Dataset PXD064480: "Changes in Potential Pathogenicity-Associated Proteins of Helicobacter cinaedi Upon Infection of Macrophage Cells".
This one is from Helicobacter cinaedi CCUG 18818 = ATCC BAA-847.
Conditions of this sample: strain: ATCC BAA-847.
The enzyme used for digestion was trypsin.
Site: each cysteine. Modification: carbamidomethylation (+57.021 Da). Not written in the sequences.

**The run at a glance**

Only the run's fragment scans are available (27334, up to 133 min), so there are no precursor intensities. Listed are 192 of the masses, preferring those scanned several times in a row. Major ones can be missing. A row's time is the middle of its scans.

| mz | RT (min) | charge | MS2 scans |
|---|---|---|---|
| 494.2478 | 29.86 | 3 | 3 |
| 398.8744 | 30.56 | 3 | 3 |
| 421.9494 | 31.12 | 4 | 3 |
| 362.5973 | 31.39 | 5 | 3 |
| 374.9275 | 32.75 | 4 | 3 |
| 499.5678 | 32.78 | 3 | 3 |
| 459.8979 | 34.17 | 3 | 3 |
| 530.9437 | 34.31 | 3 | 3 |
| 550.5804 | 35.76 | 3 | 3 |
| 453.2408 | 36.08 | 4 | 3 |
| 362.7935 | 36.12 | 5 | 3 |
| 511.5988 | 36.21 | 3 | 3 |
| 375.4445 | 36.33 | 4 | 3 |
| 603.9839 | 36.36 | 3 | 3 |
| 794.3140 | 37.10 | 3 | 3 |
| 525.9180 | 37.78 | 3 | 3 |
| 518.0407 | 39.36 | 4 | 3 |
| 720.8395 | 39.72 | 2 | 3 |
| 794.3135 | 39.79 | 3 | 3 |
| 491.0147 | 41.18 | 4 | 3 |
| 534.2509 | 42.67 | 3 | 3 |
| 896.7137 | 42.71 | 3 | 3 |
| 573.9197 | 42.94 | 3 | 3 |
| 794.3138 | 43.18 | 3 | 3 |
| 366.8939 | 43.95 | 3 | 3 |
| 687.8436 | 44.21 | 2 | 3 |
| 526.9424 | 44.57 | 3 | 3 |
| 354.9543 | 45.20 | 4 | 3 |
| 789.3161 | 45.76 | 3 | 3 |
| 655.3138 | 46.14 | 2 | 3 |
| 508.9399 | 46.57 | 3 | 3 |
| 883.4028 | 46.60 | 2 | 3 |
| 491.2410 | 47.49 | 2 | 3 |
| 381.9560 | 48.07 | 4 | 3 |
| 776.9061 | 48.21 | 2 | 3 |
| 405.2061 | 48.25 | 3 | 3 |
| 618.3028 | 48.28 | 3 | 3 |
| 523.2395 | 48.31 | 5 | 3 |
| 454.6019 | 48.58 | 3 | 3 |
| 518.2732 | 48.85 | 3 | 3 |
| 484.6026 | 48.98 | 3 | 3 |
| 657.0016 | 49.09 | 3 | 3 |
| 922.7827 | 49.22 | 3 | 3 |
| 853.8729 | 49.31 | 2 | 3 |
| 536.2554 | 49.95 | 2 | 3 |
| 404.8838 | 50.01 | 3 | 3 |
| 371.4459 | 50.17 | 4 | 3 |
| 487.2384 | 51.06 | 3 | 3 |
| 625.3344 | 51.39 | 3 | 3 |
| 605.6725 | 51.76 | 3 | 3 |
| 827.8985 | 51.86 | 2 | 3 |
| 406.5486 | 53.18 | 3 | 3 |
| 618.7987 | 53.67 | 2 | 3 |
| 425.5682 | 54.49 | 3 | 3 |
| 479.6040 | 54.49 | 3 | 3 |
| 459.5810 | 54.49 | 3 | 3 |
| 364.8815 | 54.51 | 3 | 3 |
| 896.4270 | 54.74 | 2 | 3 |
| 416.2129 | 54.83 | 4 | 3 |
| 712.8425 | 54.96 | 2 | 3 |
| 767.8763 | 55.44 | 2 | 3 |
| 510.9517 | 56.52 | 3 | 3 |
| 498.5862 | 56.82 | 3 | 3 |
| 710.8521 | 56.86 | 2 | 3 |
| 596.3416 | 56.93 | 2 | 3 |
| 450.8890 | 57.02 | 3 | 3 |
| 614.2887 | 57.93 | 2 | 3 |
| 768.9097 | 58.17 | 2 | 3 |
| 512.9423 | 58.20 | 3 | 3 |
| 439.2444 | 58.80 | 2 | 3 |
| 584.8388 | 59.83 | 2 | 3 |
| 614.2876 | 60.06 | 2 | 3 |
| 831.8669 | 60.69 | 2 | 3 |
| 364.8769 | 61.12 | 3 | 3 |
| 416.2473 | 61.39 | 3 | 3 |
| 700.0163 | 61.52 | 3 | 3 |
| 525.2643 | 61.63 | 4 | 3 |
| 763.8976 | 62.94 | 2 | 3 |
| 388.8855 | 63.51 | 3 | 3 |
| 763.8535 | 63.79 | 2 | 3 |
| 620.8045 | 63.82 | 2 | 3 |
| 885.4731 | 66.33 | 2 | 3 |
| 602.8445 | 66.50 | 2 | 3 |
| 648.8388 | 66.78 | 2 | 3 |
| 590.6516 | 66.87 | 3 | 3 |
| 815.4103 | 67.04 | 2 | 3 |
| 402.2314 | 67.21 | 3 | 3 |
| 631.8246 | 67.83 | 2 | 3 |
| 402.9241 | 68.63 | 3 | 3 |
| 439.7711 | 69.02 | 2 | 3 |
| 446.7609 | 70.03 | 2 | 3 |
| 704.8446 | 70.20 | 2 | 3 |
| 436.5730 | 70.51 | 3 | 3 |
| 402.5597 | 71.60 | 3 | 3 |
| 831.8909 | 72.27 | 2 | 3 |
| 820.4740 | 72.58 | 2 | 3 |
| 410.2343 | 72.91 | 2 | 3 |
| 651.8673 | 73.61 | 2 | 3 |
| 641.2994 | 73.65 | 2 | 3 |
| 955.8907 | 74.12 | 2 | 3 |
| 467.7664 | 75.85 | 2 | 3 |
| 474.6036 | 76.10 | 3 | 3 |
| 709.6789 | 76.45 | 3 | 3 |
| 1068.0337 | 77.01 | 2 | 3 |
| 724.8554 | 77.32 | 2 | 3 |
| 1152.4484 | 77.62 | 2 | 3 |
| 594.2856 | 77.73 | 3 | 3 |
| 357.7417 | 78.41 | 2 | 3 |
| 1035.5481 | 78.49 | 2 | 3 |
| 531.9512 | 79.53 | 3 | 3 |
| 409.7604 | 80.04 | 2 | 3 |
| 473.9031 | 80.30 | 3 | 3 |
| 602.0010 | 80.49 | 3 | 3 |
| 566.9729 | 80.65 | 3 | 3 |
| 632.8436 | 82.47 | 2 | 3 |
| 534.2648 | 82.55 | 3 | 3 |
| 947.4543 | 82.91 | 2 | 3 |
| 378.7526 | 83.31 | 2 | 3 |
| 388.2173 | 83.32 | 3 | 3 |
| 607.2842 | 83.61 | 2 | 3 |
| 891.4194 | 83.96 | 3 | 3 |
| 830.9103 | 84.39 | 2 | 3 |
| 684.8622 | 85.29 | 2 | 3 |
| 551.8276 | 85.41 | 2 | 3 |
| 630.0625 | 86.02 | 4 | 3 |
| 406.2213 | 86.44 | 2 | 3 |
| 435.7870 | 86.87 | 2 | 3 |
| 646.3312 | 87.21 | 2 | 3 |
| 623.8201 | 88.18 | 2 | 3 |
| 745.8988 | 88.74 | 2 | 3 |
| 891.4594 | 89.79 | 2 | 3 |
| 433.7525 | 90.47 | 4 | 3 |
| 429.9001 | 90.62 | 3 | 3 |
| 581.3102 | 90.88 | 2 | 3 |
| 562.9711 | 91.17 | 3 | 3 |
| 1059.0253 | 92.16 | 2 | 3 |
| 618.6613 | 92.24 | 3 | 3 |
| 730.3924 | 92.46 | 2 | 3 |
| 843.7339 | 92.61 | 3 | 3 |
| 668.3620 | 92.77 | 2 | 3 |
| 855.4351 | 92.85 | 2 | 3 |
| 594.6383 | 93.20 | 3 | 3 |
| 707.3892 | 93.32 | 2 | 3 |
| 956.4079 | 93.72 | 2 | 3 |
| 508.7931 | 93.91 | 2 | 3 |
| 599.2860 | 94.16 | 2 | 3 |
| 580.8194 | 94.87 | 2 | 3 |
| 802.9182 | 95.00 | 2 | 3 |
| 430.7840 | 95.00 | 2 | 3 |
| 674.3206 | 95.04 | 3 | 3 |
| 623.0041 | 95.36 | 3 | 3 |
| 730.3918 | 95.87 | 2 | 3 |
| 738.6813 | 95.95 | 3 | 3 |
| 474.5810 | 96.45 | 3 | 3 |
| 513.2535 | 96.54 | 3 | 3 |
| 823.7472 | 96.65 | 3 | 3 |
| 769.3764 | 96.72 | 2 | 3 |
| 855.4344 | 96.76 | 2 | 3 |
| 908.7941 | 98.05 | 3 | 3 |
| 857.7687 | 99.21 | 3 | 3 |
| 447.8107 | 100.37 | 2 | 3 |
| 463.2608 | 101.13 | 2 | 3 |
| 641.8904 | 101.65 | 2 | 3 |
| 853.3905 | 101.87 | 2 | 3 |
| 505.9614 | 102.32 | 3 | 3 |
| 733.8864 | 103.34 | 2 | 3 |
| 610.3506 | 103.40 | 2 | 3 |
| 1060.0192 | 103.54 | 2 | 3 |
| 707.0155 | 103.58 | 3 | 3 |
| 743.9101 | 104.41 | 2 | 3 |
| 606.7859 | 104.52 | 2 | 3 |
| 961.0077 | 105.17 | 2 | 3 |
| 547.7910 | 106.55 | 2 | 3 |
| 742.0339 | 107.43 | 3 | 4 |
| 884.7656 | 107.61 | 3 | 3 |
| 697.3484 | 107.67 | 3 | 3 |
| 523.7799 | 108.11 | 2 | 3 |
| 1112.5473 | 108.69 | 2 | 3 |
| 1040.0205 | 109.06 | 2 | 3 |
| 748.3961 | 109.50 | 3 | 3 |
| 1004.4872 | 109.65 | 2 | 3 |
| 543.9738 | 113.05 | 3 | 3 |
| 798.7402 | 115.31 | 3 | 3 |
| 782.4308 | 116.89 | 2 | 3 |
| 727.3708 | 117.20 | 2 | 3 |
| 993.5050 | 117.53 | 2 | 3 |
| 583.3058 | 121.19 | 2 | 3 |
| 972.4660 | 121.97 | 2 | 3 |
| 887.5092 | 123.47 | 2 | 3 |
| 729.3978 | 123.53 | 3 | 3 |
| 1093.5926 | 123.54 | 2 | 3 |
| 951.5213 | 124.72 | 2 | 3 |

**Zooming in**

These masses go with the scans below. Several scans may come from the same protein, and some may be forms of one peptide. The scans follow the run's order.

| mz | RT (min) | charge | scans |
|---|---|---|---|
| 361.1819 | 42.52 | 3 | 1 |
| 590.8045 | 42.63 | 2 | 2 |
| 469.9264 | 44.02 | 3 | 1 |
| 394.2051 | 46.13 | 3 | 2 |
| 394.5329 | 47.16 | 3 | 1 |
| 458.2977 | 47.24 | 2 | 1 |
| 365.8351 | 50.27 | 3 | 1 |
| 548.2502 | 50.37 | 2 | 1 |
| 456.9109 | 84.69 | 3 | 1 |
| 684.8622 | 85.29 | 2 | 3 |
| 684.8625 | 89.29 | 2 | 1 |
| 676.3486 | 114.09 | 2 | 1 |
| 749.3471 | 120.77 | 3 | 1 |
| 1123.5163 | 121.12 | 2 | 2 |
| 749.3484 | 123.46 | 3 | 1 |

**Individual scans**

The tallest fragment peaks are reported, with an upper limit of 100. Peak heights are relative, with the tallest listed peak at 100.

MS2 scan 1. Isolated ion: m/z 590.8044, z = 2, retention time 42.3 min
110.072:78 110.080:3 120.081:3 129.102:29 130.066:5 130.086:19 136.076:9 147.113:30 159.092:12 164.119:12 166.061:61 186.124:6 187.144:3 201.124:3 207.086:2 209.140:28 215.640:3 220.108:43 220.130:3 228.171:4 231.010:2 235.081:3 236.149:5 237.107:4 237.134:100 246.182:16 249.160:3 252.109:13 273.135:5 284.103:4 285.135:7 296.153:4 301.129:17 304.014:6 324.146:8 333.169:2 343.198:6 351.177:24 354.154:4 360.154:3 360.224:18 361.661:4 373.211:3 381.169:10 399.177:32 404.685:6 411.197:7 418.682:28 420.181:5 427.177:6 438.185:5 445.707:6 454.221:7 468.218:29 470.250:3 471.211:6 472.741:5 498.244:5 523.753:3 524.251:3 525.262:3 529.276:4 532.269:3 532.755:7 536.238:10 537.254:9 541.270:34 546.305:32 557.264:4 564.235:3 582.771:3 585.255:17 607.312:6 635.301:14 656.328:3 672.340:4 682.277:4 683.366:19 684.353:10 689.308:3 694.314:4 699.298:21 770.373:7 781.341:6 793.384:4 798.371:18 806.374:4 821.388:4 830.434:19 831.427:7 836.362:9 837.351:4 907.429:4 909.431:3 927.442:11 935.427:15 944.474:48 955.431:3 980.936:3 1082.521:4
Peptide: VHNFHWNVK (confidence 99%)
From: Ferritin-like protein (napA, A0AAI8MLH8)
Interpreted peaks: 237.134: b2, 110.072: immonium H, 944.474: y7, 541.270: y8++, 546.305: y4, 399.177: int(HNF), 147.113: y1, 129.102: y1-H2O, 468.218: b7++, 209.140: a2, 351.177: b3, 683.366: y5, 830.434: y6, 130.086: y1-NH3, 360.224: y3, 585.255: int(NFHW), 301.129: int(WN), 246.182: y2, 935.427: b7, 635.301: b5, 252.109: int(HN), 159.092: immonium W, 927.442: y7-NH3, 536.238: int(HNFH), 537.254: int(HWNV), 324.146: int(HW), 532.755: y8-NH3++, 285.135: int(FH), 411.197: b6++, 607.312: a5, 343.198: y3-NH3, 471.211: int(FHW), 472.741: y7++, 498.244: b4, 273.135: int(WN-CO), 821.388: b6, 228.171: y2-H2O, 793.384: a6, 529.276: y4-NH3, 907.429: a7, 296.153: int(HW-CO), 120.081: immonium F, 470.250: a4, 333.169: b3-H2O

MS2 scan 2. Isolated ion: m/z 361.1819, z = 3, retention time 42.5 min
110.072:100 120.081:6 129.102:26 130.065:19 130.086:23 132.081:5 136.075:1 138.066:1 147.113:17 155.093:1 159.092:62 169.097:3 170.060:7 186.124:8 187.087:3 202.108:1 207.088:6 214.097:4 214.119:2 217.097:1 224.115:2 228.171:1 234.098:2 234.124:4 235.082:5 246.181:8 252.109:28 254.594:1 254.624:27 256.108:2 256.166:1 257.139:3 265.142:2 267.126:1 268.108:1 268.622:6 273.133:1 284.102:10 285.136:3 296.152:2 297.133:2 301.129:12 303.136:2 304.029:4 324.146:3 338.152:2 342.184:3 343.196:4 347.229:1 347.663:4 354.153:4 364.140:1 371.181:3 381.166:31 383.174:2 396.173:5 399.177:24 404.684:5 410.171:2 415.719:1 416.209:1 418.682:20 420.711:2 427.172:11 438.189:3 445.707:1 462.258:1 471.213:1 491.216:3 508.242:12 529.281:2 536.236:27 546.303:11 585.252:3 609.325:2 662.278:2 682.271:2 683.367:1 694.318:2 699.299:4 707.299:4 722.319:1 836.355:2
Relative to scan 1, this peptide measures about 99.07 Da lighter. The peaks in common include that scan's y1, y2, y4 and y5. Moved by the same mass: that scan's b3 to 252.109 (b2 here), b4 to 399.177 (b3 here), b5 to 536.236 (b4 here), b6 to 722.319 (b5 here), b7 to 836.355 (b6 here).
Peptide: HNFHWNVK (confidence 99%)
From: Ferritin-like protein (napA, A0AAI8MLH8)
Interpreted peaks: 110.072: immonium H, 159.092: immonium W, 381.166: b3-H2O, 252.109: b2, 536.236: b4, 129.102: y1-H2O, 399.177: b3, 130.086: y1-NH3, 418.682: b6++, 147.113: y1, 301.129: int(WN), 508.242: a4, 546.303: y4, 246.181: y2, 186.124: int(NV-CO), 268.622: b4++, 120.081: immonium F, 235.082: b2-NH3, 343.196: y3-NH3, 371.181: a3, 342.184: y5++, 285.136: int(FH), 257.139: int(FH-CO), 438.189: int(HWN), 324.146: int(HW), 224.115: a2, 265.142: y4-NH3++, 234.098: b2-H2O, 214.119: int(NV), 529.281: y4-NH3, 694.318: a5, 410.171: b6-NH3++, 296.152: int(HW-CO), 836.355: b6, 722.319: b5, 273.133: int(WN-CO), 471.213: int(FHW), 228.171: y2-H2O, 415.719: y6++, 683.367: y5

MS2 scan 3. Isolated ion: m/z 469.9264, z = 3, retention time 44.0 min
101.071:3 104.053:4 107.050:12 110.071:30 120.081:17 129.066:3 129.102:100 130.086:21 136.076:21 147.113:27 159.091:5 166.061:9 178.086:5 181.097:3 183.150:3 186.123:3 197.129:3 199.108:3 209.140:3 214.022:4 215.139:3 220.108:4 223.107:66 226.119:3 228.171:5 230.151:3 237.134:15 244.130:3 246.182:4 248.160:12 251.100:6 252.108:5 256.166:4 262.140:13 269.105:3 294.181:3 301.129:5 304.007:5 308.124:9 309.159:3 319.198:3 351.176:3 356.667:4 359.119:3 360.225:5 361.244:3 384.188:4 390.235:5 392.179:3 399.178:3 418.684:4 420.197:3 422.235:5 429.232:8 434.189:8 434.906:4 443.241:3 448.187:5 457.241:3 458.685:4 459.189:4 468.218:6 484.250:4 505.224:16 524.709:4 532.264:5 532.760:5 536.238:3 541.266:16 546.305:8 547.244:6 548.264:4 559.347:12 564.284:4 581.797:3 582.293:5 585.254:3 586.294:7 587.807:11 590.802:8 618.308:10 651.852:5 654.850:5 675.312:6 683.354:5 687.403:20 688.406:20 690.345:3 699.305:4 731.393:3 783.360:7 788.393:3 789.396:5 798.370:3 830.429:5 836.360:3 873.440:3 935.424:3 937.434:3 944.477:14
Against scan 1, this peptide measures about 227.16 Da heavier. Shared peaks include scan 1's y1, y2, y3, y4, y5, y6, y7 and y8++. Shifted by that mass, divided by the ion's charge: that scan's b7++ to 581.797 (b9++ here).
Peptide: VKVHNFHWNVK (confidence 99%)
From: Ferritin-like protein (napA, A0AAI8MLH8)
Interpreted peaks: 129.102: y1-H2O, 110.071: immonium H, 147.113: y1, 130.086: y1-NH3, 120.081: immonium F, 541.266: y8++, 944.477: y7, 590.802: y9++, 546.305: y4, 159.091: immonium W, 228.171: b2, 654.850: y10++, 830.429: y6, 532.760: y8-NH3++, 683.354: y5, 360.225: y3, 582.293: y9-NH3++, 246.182: y2, 351.176: int(VHN), 585.254: int(NFHW), 581.797: b9++, 536.238: int(HNFH), 399.178: int(HNF)

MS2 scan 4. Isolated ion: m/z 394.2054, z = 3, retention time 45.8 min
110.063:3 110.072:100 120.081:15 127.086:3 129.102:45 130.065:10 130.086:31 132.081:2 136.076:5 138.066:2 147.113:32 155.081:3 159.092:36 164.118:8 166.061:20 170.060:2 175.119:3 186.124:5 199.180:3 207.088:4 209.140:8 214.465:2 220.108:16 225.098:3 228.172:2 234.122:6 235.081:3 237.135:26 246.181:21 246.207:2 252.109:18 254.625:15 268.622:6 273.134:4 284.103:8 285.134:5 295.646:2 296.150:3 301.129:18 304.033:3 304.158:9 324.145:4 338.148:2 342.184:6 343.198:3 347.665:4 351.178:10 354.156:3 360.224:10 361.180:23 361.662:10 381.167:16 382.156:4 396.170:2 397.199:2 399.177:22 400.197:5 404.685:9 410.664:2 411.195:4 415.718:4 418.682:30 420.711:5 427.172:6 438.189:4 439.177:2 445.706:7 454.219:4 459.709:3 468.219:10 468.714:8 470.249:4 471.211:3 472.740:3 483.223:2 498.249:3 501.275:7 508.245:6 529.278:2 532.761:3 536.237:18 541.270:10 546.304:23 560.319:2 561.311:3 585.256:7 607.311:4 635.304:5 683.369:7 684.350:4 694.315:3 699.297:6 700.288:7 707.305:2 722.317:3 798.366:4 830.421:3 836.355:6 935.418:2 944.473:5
The same neutral mass as scan 1, in a different charge state, but 3 min later. Shared peaks include that scan's b7++, y1, y2, y3, y4, y7, y7++ and y8++.
Peptide: VHNFHWNVK (confidence 99%)
From: Ferritin-like protein (napA, A0AAI8MLH8)
Interpreted peaks: 110.072: immonium H, 129.102: y1-H2O, 159.092: immonium W, 147.113: y1, 130.086: y1-NH3, 237.135: b2, 361.180: y8+++, 546.304: y4, 399.177: int(HNF), 246.181: y2, 536.237: int(HNFH), 252.109: int(HN), 301.129: int(WN), 120.081: immonium F, 541.270: y8++, 468.219: b7++, 351.178: b3, 360.224: y3, 209.140: a2, 585.256: int(NFHW), 342.184: y5++, 944.473: y7, 400.197: int(WNV), 285.134: int(FH), 635.304: b5, 324.145: int(HW), 411.195: b6++, 273.134: int(WN-CO), 607.311: a5, 470.249: a4, 438.189: int(HWN), 415.718: y6++, 459.709: b7-NH3++, 343.198: y3-NH3, 472.740: y7++, 498.249: b4, 296.150: int(HW-CO), 532.761: y8-NH3++, 471.211: int(FHW), 228.172: y2-H2O, 529.278: y4-NH3, 935.418: b7

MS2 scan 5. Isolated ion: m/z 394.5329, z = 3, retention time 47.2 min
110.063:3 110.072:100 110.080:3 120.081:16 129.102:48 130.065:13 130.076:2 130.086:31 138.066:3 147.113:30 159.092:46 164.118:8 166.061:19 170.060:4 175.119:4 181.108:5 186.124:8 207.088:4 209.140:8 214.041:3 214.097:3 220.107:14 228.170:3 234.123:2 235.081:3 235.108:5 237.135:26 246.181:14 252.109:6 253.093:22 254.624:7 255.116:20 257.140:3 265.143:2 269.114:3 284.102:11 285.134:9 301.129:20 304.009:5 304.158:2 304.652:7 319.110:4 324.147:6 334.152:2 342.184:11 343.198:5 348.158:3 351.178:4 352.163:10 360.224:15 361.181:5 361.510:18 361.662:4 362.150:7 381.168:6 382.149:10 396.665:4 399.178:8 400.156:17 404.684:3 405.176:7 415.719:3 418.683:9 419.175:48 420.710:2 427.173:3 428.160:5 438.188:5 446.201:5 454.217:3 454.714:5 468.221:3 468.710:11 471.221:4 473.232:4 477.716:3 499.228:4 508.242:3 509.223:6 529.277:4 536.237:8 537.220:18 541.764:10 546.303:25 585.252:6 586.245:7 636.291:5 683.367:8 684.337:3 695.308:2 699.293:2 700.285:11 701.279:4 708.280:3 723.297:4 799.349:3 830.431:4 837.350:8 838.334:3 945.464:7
Against scan 4, the neutral mass is about 0.98 Da heavier. Recurring here: scan 4's b2, y1, y2, y3, y4, y5++ and y6++. Moved by the same mass, divided by the ion's charge: scan 4's b3 to 352.163, b4 to 499.228, b5 to 636.291, b7++ to 468.710, y7 to 945.464.
Peptide: VHN[Deamidated]FHWNVK (confidence 99%)
From: Ferritin-like protein (napA, A0AAI8MLH8)
Interpreted peaks: 110.072: immonium H, 129.102: y1-H2O, 159.092: immonium W, 130.086: y1-NH3, 147.113: y1, 237.135: b2, 546.303: y4, 253.093: int(HN[Deamidated]), 301.129: int(WN), 537.220: int(HN[Deamidated]FH), 361.510: y8+++, 120.081: immonium F, 360.224: y3, 246.181: y2, 342.184: y5++, 468.710: b7++, 352.163: b3, 541.764: y8++, 285.134: int(FH), 683.367: y5, 209.140: a2, 586.245: int(N[Deamidated]FHW), 945.464: y7, 324.147: int(HW), 585.252: int(FHWN), 438.188: int(HWN), 636.291: b5, 343.198: y3-NH3, 473.232: y7++, 499.228: b4, 830.431: y6, 529.277: y4-NH3, 228.170: y2-H2O, 415.719: y6++, 257.140: int(FH-CO), 334.152: b3-H2O, 265.143: y4-NH3++

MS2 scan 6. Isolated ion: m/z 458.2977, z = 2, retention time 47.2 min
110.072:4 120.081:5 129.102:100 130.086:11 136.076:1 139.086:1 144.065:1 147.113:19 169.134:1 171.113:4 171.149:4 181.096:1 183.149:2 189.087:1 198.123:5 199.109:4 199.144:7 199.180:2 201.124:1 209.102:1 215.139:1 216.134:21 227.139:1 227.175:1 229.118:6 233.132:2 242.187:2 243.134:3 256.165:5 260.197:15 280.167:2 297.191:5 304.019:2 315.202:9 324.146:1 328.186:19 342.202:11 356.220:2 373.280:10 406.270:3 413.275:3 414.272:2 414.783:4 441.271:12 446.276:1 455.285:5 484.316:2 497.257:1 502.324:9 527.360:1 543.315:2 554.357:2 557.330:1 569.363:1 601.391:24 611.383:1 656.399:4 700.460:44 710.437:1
Peptide: SKVVELLK (confidence 99%)
From: Ferritin-like protein (napA, A0AAI8MLH8)
Interpreted peaks: 129.102: y1-H2O, 700.460: y6, 601.391: y5, 216.134: b2, 147.113: y1, 328.186: int(VVE), 260.197: y2, 441.271: int(VVEL), 342.202: int(VEL), 130.086: y1-NH3, 373.280: y3, 315.202: b3, 502.324: y4, 199.144: int(VV), 229.118: int(VE), 198.123: b2-H2O, 297.191: b3-H2O, 455.285: int(VELL), 656.399: b6, 199.109: b2-NH3, 171.149: int(VV-CO), 414.783: y7++, 243.134: int(EL), 406.270: y7-NH3++, 484.316: y4-H2O, 543.315: b5, 242.187: y2-H2O, 414.272: b4, 356.220: int(ELL), 199.180: int(LL-CO), 201.124: int(VE-CO), 227.175: int(LL), 215.139: int(EL-CO)

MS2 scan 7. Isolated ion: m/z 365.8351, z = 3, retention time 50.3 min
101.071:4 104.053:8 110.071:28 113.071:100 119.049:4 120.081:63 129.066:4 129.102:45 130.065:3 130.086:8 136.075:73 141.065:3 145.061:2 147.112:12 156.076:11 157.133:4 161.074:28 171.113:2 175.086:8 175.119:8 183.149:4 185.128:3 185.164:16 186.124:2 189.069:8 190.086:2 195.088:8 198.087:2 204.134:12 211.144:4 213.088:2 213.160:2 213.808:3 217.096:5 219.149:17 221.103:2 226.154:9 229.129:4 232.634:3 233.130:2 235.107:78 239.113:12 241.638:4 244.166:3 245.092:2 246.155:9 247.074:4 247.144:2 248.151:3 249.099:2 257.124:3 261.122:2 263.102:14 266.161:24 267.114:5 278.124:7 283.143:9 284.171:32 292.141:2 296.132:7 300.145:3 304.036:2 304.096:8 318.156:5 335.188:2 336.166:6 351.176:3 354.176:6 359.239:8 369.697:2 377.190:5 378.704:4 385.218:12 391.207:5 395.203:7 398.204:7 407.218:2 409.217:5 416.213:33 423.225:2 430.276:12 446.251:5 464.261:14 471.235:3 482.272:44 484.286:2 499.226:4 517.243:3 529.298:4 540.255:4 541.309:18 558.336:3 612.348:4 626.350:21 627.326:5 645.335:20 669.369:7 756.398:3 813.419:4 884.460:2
Peptide: GMDFYPTHK (confidence 99%)
From: Ferritin-like protein (napA, A0AAI8MLH8)
Interpreted peaks: 136.075: immonium Y, 120.081: immonium F, 129.102: y1-H2O, 482.272: y4, 284.171: y2, 110.071: immonium H, 161.074: a2, 266.161: y2-H2O, 645.335: y5, 464.261: y4-H2O, 147.112: y1, 385.218: y3, 104.053: immonium M, 189.069: b2, 304.096: b3, 130.086: y1-NH3, 336.166: int(PTH), 318.156: int(PTH-H2O), 627.326: y5-H2O, 241.638: y4++, 499.226: int(YPTH), 232.634: y4-H2O++
Likely also present: GHTLMQAIAR (3+, m/z 366.53): 175.119: y1, 195.088: b2, 246.155: y2, 296.132: b3, 359.239: y3, 409.217: b4, 430.276: y4, 540.255: b5, 558.336: y5

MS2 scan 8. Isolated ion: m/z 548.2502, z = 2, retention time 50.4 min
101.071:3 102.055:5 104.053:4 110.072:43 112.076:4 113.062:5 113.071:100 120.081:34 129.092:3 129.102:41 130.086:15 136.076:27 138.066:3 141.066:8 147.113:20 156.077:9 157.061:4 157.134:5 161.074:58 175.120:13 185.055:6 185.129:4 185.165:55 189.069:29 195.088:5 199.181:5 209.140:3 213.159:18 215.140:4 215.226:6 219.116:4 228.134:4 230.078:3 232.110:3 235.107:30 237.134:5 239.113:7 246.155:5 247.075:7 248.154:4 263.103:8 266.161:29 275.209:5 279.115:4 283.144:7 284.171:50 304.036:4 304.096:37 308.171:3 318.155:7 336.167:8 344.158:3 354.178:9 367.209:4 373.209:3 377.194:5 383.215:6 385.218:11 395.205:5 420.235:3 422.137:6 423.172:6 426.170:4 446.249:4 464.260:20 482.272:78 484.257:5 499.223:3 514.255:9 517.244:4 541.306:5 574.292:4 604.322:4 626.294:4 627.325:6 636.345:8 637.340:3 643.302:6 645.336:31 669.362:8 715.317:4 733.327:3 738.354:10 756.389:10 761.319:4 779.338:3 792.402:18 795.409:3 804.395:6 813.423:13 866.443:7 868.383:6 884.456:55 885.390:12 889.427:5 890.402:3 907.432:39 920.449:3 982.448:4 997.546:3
The same neutral mass as scan 7, at another charge and at about the same time. Recurring here: scan 7's b2, b3, y1, y2, y3, y4 and y5.
Peptide: GMDFYPTHK (confidence 99%)
From: Ferritin-like protein (napA, A0AAI8MLH8)
Interpreted peaks: 482.272: y4, 161.074: a2, 284.171: y2, 110.072: immonium H, 129.102: y1-H2O, 907.432: y7, 304.096: b3, 120.081: immonium F, 645.336: y5, 235.107: int(DF-CO), 266.161: y2-H2O, 189.069: b2, 136.076: immonium Y, 464.260: y4-H2O, 147.113: y1, 792.402: y6, 130.086: y1-NH3, 385.218: y3, 263.103: int(DF), 336.167: int(PTH), 239.113: int(TH), 247.075: int(MD), 318.155: int(PTH-H2O), 627.325: y5-H2O, 889.427: y7-H2O, 104.053: immonium M, 367.209: y3-H2O, 890.402: y7-NH3

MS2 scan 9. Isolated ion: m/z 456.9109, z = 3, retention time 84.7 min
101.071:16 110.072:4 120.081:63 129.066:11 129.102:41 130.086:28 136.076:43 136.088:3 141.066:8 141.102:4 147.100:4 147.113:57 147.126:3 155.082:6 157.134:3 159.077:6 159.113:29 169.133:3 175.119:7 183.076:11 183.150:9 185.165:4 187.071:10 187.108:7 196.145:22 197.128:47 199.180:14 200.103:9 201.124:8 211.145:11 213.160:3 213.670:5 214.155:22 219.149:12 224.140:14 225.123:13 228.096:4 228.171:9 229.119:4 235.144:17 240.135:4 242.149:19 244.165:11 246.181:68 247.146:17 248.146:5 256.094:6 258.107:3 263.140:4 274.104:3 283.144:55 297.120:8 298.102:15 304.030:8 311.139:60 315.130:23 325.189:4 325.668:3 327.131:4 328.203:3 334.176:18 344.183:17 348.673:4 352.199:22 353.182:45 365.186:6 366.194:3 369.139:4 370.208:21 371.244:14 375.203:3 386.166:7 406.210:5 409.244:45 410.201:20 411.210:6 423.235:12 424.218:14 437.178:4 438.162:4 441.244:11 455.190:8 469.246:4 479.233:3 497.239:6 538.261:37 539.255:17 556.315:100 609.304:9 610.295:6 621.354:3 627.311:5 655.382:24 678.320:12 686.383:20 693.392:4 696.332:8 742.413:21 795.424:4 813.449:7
Peptide: QIQADASVFYVK (confidence 99%)
From: Ferritin-like protein (napA, A0AAI8MLH8)
Interpreted peaks: 556.315: y4, 246.181: y2, 120.081: immonium F, 311.139: int(FY), 147.113: y1, 283.144: int(FY-CO), 353.182: b3-NH3, 409.244: y3, 136.076: immonium Y, 129.102: y1-H2O, 538.261: b5-H2O, 159.113: int(SV-CO), 130.086: y1-NH3, 655.382: y5, 315.130: int(QAD), 214.155: a2, 352.199: b3-H2O, 742.413: y6, 370.208: b3, 242.149: b2, 334.176: int(SVF), 235.144: int(YV-CO), 247.146: int(VF), 101.071: a1, 424.218: b4-NH3, 224.140: b2-H2O, 225.123: b2-NH3, 423.235: b4-H2O, 219.149: int(VF-CO), 441.244: b4, 187.071: int(AD), 200.103: int(QA), 228.171: y2-H2O, 609.304: b6-H2O, 141.066: int(AS-H2O), 696.332: b7-H2O, 386.166: int(QADA), 187.108: int(SV), 813.449: y7, 497.239: int(SVFY), 159.077: int(AS), 256.094: int(DAS-H2O), 627.311: b6, 263.140: int(YV), 274.104: int(DAS), 258.107: int(ADA)

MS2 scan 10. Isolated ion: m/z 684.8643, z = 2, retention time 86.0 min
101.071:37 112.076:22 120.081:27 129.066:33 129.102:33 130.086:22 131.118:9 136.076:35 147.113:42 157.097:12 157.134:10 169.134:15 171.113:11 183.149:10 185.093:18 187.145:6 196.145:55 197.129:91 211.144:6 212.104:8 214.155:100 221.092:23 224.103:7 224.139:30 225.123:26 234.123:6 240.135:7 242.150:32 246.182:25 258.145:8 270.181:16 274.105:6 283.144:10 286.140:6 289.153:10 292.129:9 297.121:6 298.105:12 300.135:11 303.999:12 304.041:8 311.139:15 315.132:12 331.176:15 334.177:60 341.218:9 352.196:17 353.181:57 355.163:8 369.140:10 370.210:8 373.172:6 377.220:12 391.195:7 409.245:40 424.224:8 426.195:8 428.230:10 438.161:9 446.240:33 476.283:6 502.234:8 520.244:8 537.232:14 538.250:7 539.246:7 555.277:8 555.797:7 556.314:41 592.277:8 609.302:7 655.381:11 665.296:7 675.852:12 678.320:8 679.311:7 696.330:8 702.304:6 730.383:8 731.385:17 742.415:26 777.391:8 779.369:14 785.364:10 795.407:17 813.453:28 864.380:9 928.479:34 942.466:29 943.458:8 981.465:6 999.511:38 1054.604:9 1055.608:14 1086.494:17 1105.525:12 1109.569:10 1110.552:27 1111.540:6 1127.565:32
Same neutral mass as scan 9, at another charge. The peaks in common include scan 9's b3, y1, y2, y3, y4, y5, y6 and y7.
Peptide: QIQADASVFYVK (confidence 99%)
From: Ferritin-like protein (napA, A0AAI8MLH8)
Interpreted peaks: 214.155: a2, 334.177: int(SVF), 353.181: b3-NH3, 147.113: y1, 556.314: y4, 409.245: y3, 999.511: y9, 101.071: a1, 136.076: immonium Y, 928.479: y8, 129.102: y1-H2O, 1127.565: y10, 242.150: b2, 224.139: b2-H2O, 942.466: b9-H2O, 813.453: y7, 120.081: immonium F, 1110.552: y10-NH3, 225.123: b2-NH3, 742.415: y6, 246.182: y2, 130.086: y1-NH3, 795.407: b8-H2O, 352.196: b3-H2O, 311.139: int(FY), 675.852: precursor-H2O++, 1105.525: b10-H2O, 315.132: int(QAD), 655.381: y5, 283.144: int(FY-CO), 1109.569: y10-H2O, 258.145: int(ASV), 696.330: b7-H2O, 943.458: b9-NH3, 370.210: b3, 424.224: b4-NH3, 539.246: b5-NH3, 240.135: int(ASV-H2O), 609.302: b6-H2O, 274.105: int(DAS), 373.172: int(DASV)

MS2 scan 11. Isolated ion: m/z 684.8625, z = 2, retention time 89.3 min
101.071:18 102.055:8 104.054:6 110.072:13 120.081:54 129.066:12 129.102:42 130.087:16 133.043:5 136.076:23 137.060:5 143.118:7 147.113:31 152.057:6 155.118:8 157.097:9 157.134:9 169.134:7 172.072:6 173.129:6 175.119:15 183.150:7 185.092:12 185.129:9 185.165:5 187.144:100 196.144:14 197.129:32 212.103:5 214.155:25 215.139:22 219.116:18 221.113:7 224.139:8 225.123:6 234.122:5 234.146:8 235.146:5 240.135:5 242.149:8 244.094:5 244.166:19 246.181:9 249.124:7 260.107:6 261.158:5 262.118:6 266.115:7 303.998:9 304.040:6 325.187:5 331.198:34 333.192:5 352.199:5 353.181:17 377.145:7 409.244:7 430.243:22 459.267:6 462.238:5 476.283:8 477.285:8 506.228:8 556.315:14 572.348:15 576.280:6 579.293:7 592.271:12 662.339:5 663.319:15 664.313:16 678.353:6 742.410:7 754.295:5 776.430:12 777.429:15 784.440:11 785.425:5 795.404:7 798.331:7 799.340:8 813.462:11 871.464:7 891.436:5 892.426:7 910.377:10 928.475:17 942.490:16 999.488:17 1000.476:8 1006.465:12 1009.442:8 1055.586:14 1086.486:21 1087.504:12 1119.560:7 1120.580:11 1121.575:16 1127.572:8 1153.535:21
Same neutral mass as scan 9, in a different charge state, but 5 min later. The peaks in common include scan 9's b2, y1, y2, y3, y4 and y6.
Peptide: QIQADASVFYVK (confidence 99%)
From: Ferritin-like protein (napA, A0AAI8MLH8)
Interpreted peaks: 120.081: immonium F, 129.102: y1-H2O, 147.113: y1, 214.155: a2, 136.076: immonium Y, 101.071: a1, 928.475: y8, 353.181: b3-NH3, 130.087: y1-NH3, 556.315: y4, 246.181: y2, 242.149: b2, 1127.572: y10, 224.139: b2-H2O, 795.404: b8-H2O, 742.410: y6, 409.244: y3, 225.123: b2-NH3, 352.199: b3-H2O

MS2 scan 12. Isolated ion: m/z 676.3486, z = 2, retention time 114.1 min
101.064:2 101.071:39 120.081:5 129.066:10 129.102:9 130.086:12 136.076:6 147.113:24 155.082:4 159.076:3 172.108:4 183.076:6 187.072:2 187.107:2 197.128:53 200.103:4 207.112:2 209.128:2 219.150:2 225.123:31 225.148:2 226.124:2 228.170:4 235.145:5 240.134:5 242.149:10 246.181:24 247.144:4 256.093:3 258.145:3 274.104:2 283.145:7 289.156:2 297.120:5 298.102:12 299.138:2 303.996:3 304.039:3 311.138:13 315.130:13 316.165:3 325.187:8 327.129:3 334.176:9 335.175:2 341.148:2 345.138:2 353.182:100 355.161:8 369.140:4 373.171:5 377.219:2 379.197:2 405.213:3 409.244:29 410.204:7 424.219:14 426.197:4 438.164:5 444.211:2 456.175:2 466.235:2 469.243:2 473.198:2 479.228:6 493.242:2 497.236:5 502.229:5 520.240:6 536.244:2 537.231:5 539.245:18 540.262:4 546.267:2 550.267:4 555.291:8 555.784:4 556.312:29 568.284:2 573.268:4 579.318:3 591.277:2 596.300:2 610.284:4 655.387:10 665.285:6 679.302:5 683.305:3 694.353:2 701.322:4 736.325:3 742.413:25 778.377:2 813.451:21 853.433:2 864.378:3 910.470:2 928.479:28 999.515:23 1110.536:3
Against scan 11, this peptide measures about 17.03 Da lighter. Shared peaks include that scan's y1, y2, y3, y4, y6 and y8. Moved by the same mass: scan 11's b2 to 225.123.
Peptide: [Gln->pyro-Glu]-QIQADASVFYVK (confidence 99%)
From: Ferritin-like protein (napA, A0AAI8MLH8)
Interpreted peaks: 353.182: b3, 197.128: a2, 101.071: immonium Q, 225.123: b2, 409.244: y3, 556.312: y4, 928.479: y8, 742.413: y6, 246.181: y2, 147.113: y1, 999.515: y9, 813.451: y7, 539.245: b5, 424.219: b4, 315.130: int(QAD), 311.138: int(FY), 130.086: y1-NH3, 655.387: y5, 242.149: int(IQ), 129.102: y1-H2O, 334.176: int(SVF), 325.187: a3, 283.145: int(FY-CO), 136.076: immonium Y, 240.134: int(ASV-H2O), 120.081: immonium F, 497.236: int(SVFY), 373.171: int(DASV), 679.302: b7-H2O, 610.284: b6, 228.170: y2-H2O, 247.144: int(VF), 200.103: int(QA), 172.108: int(QA-CO), 1110.536: y10-NH3, 405.213: int(ASVF), 256.093: int(DAS-H2O), 159.076: int(AS), 258.145: int(ASV), 316.165: int(SVF-H2O), 274.104: int(DAS), 187.072: int(AD), 910.470: y8-H2O, 345.138: int(ADAS), 187.107: int(SV), 207.112: b2-H2O, 335.175: b3-H2O, 219.150: int(VF-CO), 778.377: b8-H2O, 226.124: b2 M+1

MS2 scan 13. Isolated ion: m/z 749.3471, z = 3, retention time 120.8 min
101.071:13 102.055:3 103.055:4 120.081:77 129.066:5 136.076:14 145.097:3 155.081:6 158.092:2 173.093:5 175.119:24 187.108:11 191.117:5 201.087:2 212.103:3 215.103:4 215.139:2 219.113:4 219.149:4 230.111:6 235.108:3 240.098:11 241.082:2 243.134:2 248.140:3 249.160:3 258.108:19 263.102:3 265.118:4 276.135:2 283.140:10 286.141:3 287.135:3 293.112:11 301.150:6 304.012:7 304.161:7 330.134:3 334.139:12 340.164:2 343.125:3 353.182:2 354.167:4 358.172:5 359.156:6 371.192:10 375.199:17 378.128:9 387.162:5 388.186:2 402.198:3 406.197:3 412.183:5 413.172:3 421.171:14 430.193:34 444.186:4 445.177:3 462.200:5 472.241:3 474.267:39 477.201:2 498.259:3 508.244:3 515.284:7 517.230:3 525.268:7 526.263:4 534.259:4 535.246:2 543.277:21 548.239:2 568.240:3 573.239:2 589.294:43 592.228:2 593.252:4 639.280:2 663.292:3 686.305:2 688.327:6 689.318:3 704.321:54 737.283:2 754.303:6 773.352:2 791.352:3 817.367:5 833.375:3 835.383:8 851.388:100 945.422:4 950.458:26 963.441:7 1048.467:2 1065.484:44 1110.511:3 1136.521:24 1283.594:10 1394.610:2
Peptide: ATQEIYEQFADVFDDVAER (confidence 99%)
From: Ferritin-like protein (napA, A0AAI8MLH8)
Interpreted peaks: 851.388: y7, 120.081: immonium F, 704.321: y6, 1065.484: y9, 589.294: y5, 474.267: y4, 430.193: b4, 950.458: y8, 1136.521: y10, 175.119: y1, 543.277: b5, 258.108: int(QE), 375.199: y3, 136.076: immonium Y, 421.171: int(YEQ), 101.071: immonium Q, 334.139: int(FAD), 187.108: int(DV-CO), 240.098: int(QE-H2O), 293.112: int(YE), 283.140: b3-H2O, 371.192: int(QEI), 1283.594: y11, 378.128: int(FDD), 835.383: b7, 525.268: b5-H2O, 515.284: a5, 304.161: y2, 963.441: b8, 230.111: int(TQ), 301.150: b3, 359.156: int(TQE), 155.081: b2-H2O, 688.327: b6-H2O, 173.093: b2, 191.117: int(FA-CO), 462.200: int(QFAD), 412.183: b4-H2O, 358.172: y3-NH3, 817.367: b7-H2O, 945.422: b8-H2O, 534.259: int(QEIY), 219.113: int(FA), 265.118: int(YE-CO), 215.103: int(DV), 263.102: int(FD), 402.198: a4, 833.375: y7-H2O, 472.241: int(TQEI), 102.055: immonium E, 235.108: int(FD-CO), 689.318: b6-NH3, 286.141: int(ADV), 287.135: y2-NH3, 1110.511: b9, 568.240: int(YEQF), 145.097: a2, 406.197: int(EIY), 212.103: int(TQ-H2O), 248.140: int(QF-CO), 686.305: y6-H2O, 477.201: int(DVFD), 388.186: int(EIY-H2O), 276.135: int(QF), 353.182: int(QEI-H2O), 158.092: y1-NH3, 215.139: int(EI-CO), 1394.610: y12-NH3, 201.087: int(AE), 243.134: int(EI), 1048.467: y9-NH3

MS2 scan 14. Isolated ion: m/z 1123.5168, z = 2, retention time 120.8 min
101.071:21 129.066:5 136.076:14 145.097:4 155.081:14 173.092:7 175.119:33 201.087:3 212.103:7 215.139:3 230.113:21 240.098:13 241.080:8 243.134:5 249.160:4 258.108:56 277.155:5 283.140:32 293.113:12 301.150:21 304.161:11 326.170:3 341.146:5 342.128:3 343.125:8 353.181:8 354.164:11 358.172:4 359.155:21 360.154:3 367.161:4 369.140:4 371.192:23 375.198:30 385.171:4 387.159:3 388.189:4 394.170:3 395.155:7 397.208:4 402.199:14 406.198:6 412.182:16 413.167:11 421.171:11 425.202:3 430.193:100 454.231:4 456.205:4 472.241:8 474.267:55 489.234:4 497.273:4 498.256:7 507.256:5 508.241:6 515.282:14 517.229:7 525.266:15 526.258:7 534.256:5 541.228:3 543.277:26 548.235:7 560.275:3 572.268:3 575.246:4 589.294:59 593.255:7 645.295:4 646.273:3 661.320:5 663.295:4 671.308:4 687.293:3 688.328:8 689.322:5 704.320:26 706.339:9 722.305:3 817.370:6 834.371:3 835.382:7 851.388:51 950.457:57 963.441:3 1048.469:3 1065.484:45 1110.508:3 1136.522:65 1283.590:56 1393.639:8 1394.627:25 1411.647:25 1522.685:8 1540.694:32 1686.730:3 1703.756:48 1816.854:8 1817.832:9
Same neutral mass as scan 13, at another charge and at about the same time. Shared peaks include scan 13's y4, y5, y6, y7, y8, y9, y10 and y11.
Peptide: ATQEIYEQFADVFDDVAER (confidence 99%)
From: Ferritin-like protein (napA, A0AAI8MLH8)
Interpreted peaks: 430.193: b4, 1136.522: y10, 589.294: y5, 950.457: y8, 1283.590: y11, 258.108: int(QE), 474.267: y4, 851.388: y7, 1703.756: y14, 1065.484: y9, 175.119: y1, 283.140: b3-H2O, 1540.694: y13, 375.198: y3, 543.277: b5, 704.320: y6, 1394.627: y12-NH3, 1411.647: y12, 371.192: int(QEI), 230.113: int(TQ), 101.071: immonium Q, 301.150: b3, 359.155: int(TQE), 412.182: b4-H2O, 525.266: b5-H2O, 155.081: b2-H2O, 515.282: a5, 136.076: immonium Y, 402.199: a4, 240.098: int(QE-H2O), 293.113: int(YE), 304.161: y2, 421.171: int(YEQ), 413.167: b4-NH3, 706.339: b6, 1522.685: y13-H2O, 472.241: int(TQEI), 688.328: b6-H2O, 1393.639: y12-H2O, 353.181: int(QEI-H2O), 173.092: b2, 212.103: int(TQ-H2O), 835.382: b7, 817.370: b7-H2O, 406.198: int(EIY), 243.134: int(EI), 534.256: int(QEIY), 277.155: int(IY), 341.146: int(TQE-H2O), 358.172: y3-NH3, 145.097: a2, 388.189: int(EIY-H2O), 249.160: int(IY-CO), 215.139: int(EI-CO), 963.441: b8, 687.293: y6-NH3, 1110.508: b9, 201.087: int(AE), 1686.730: y14-NH3, 572.268: y5-NH3

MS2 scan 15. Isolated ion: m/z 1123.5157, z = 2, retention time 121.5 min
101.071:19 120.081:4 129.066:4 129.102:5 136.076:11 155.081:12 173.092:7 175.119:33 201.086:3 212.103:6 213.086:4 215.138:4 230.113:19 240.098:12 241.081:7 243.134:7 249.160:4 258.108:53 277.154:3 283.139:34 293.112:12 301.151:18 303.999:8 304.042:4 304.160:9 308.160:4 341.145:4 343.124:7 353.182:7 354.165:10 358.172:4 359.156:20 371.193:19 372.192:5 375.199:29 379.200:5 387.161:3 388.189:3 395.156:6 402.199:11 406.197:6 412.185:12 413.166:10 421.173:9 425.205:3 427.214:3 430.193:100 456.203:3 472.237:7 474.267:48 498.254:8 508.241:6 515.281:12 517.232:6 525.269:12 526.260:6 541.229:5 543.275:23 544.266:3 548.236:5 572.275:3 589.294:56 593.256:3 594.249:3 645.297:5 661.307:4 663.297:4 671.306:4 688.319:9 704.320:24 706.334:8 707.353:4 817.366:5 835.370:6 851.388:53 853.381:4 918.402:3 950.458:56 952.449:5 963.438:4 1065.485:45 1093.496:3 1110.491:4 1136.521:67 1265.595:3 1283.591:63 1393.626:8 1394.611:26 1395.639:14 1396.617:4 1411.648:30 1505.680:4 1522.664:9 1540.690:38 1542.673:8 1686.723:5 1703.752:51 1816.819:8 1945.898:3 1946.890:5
The same precursor as scan 14. Recurring here: scan 14's y7, y8, y9, y10, y11, y12, y13 and y14.
Peptide: ATQEIYEQFADVFDDVAER (confidence 99%)
From: Ferritin-like protein (napA, A0AAI8MLH8)
Interpreted peaks: 430.193: b4, 1136.521: y10, 1283.591: y11, 589.294: y5, 950.458: y8, 258.108: int(QE), 851.388: y7, 1703.752: y14, 474.267: y4, 1065.485: y9, 1540.690: y13, 283.139: b3-H2O, 175.119: y1, 1411.648: y12, 375.199: y3, 1394.611: y12-NH3, 704.320: y6, 543.275: b5, 359.156: int(TQE), 230.113: int(TQ), 101.071: immonium Q, 371.193: int(QEI), 301.151: b3, 1395.639: b12, 412.185: b4-H2O, 293.112: int(YE), 155.081: b2-H2O, 515.281: a5, 525.269: b5-H2O, 240.098: int(QE-H2O), 136.076: immonium Y, 402.199: a4, 413.166: b4-NH3, 421.173: int(YEQ), 304.160: y2, 1393.626: y12-H2O, 706.334: b6, 472.237: int(TQEI), 353.182: int(QEI-H2O), 243.134: int(EI), 173.092: b2, 212.103: int(TQ-H2O), 406.197: int(EIY), 817.366: b7-H2O, 1686.723: y14-NH3, 341.145: int(TQE-H2O), 215.138: int(EI-CO), 358.172: y3-NH3, 120.081: immonium F, 249.160: int(IY-CO), 963.438: b8, 388.189: int(EIY-H2O), 201.086: int(AE), 277.154: int(IY)

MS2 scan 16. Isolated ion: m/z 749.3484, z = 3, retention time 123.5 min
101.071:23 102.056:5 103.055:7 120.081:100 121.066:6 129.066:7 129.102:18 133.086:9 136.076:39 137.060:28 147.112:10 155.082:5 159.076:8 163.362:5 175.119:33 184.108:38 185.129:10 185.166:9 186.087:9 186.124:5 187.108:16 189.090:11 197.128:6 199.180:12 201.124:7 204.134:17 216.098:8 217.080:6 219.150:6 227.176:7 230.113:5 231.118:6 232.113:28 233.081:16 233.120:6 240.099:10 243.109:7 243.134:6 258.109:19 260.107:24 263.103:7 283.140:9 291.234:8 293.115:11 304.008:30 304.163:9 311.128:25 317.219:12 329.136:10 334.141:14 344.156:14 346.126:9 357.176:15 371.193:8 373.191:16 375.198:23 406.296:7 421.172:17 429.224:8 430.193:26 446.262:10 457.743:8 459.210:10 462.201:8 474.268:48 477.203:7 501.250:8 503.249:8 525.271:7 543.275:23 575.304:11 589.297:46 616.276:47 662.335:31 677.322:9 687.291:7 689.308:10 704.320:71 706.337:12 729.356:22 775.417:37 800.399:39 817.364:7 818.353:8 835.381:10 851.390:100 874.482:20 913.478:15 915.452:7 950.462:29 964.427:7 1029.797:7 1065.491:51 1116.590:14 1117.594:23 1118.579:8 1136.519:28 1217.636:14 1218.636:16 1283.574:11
The same precursor as scan 13, but 3 min later. Recurring here: scan 13's y4, y5, y6, y7, y8, y9, y10 and y11.
Peptide: ATQEIYEQFADVFDDVAER (confidence 99%)
From: Ferritin-like protein (napA, A0AAI8MLH8)
Interpreted peaks: 120.081: immonium F, 851.390: y7, 704.320: y6, 1065.491: y9, 474.268: y4, 589.297: y5, 136.076: immonium Y, 175.119: y1, 950.462: y8, 1136.519: y10, 430.193: b4, 101.071: immonium Q, 375.198: y3, 543.275: b5, 258.109: int(QE), 421.172: int(YEQ), 334.141: int(FAD), 344.156: y6-NH3++, 706.337: b6, 293.115: int(YE), 1283.574: y11, 240.099: int(QE-H2O), 835.381: b7, 689.308: b6-NH3, 283.140: b3-H2O, 304.163: y2, 462.201: int(QFAD), 818.353: b7-NH3, 371.193: int(QEI), 525.271: b5-H2O, 687.291: y6-NH3, 964.427: y16-H2O++, 263.103: int(FD), 817.364: b7-H2O, 243.134: int(EI), 155.082: b2-H2O, 230.113: int(TQ), 102.056: immonium E

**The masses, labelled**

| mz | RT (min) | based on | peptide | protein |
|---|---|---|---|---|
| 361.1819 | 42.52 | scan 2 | HNFHWNVK | napA |
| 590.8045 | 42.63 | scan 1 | VHNFHWNVK | napA |
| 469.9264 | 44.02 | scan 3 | VKVHNFHWNVK | napA |
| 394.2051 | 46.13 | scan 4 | VHNFHWNVK | napA |
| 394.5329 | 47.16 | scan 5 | VHN[Deamidated]FHWNVK | napA |
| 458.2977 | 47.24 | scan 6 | SKVVELLK | napA |
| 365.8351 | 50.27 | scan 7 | GMDFYPTHK | napA |
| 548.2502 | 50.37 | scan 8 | GMDFYPTHK | napA |
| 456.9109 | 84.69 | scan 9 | QIQADASVFYVK | napA |
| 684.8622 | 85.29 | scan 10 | QIQADASVFYVK | napA |
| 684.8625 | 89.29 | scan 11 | QIQADASVFYVK | napA |
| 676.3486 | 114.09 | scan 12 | [Gln->pyro-Glu]-QIQADASVFYVK | napA |
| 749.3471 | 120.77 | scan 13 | ATQEIYEQFADVFDDVAER | napA |
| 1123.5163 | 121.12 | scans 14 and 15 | ATQEIYEQFADVFDDVAER | napA |
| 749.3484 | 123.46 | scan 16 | ATQEIYEQFADVFDDVAER | napA |

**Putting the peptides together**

- Scans 1, 2, 3, 4, 5, 6, 7, 8, 9, 10, 11, 12, 13, 14, 15 and 16: 7 peptides of Ferritin-like protein (napA, A0AAI8MLH8). These scans cover residues 2-58 of its 145 residues.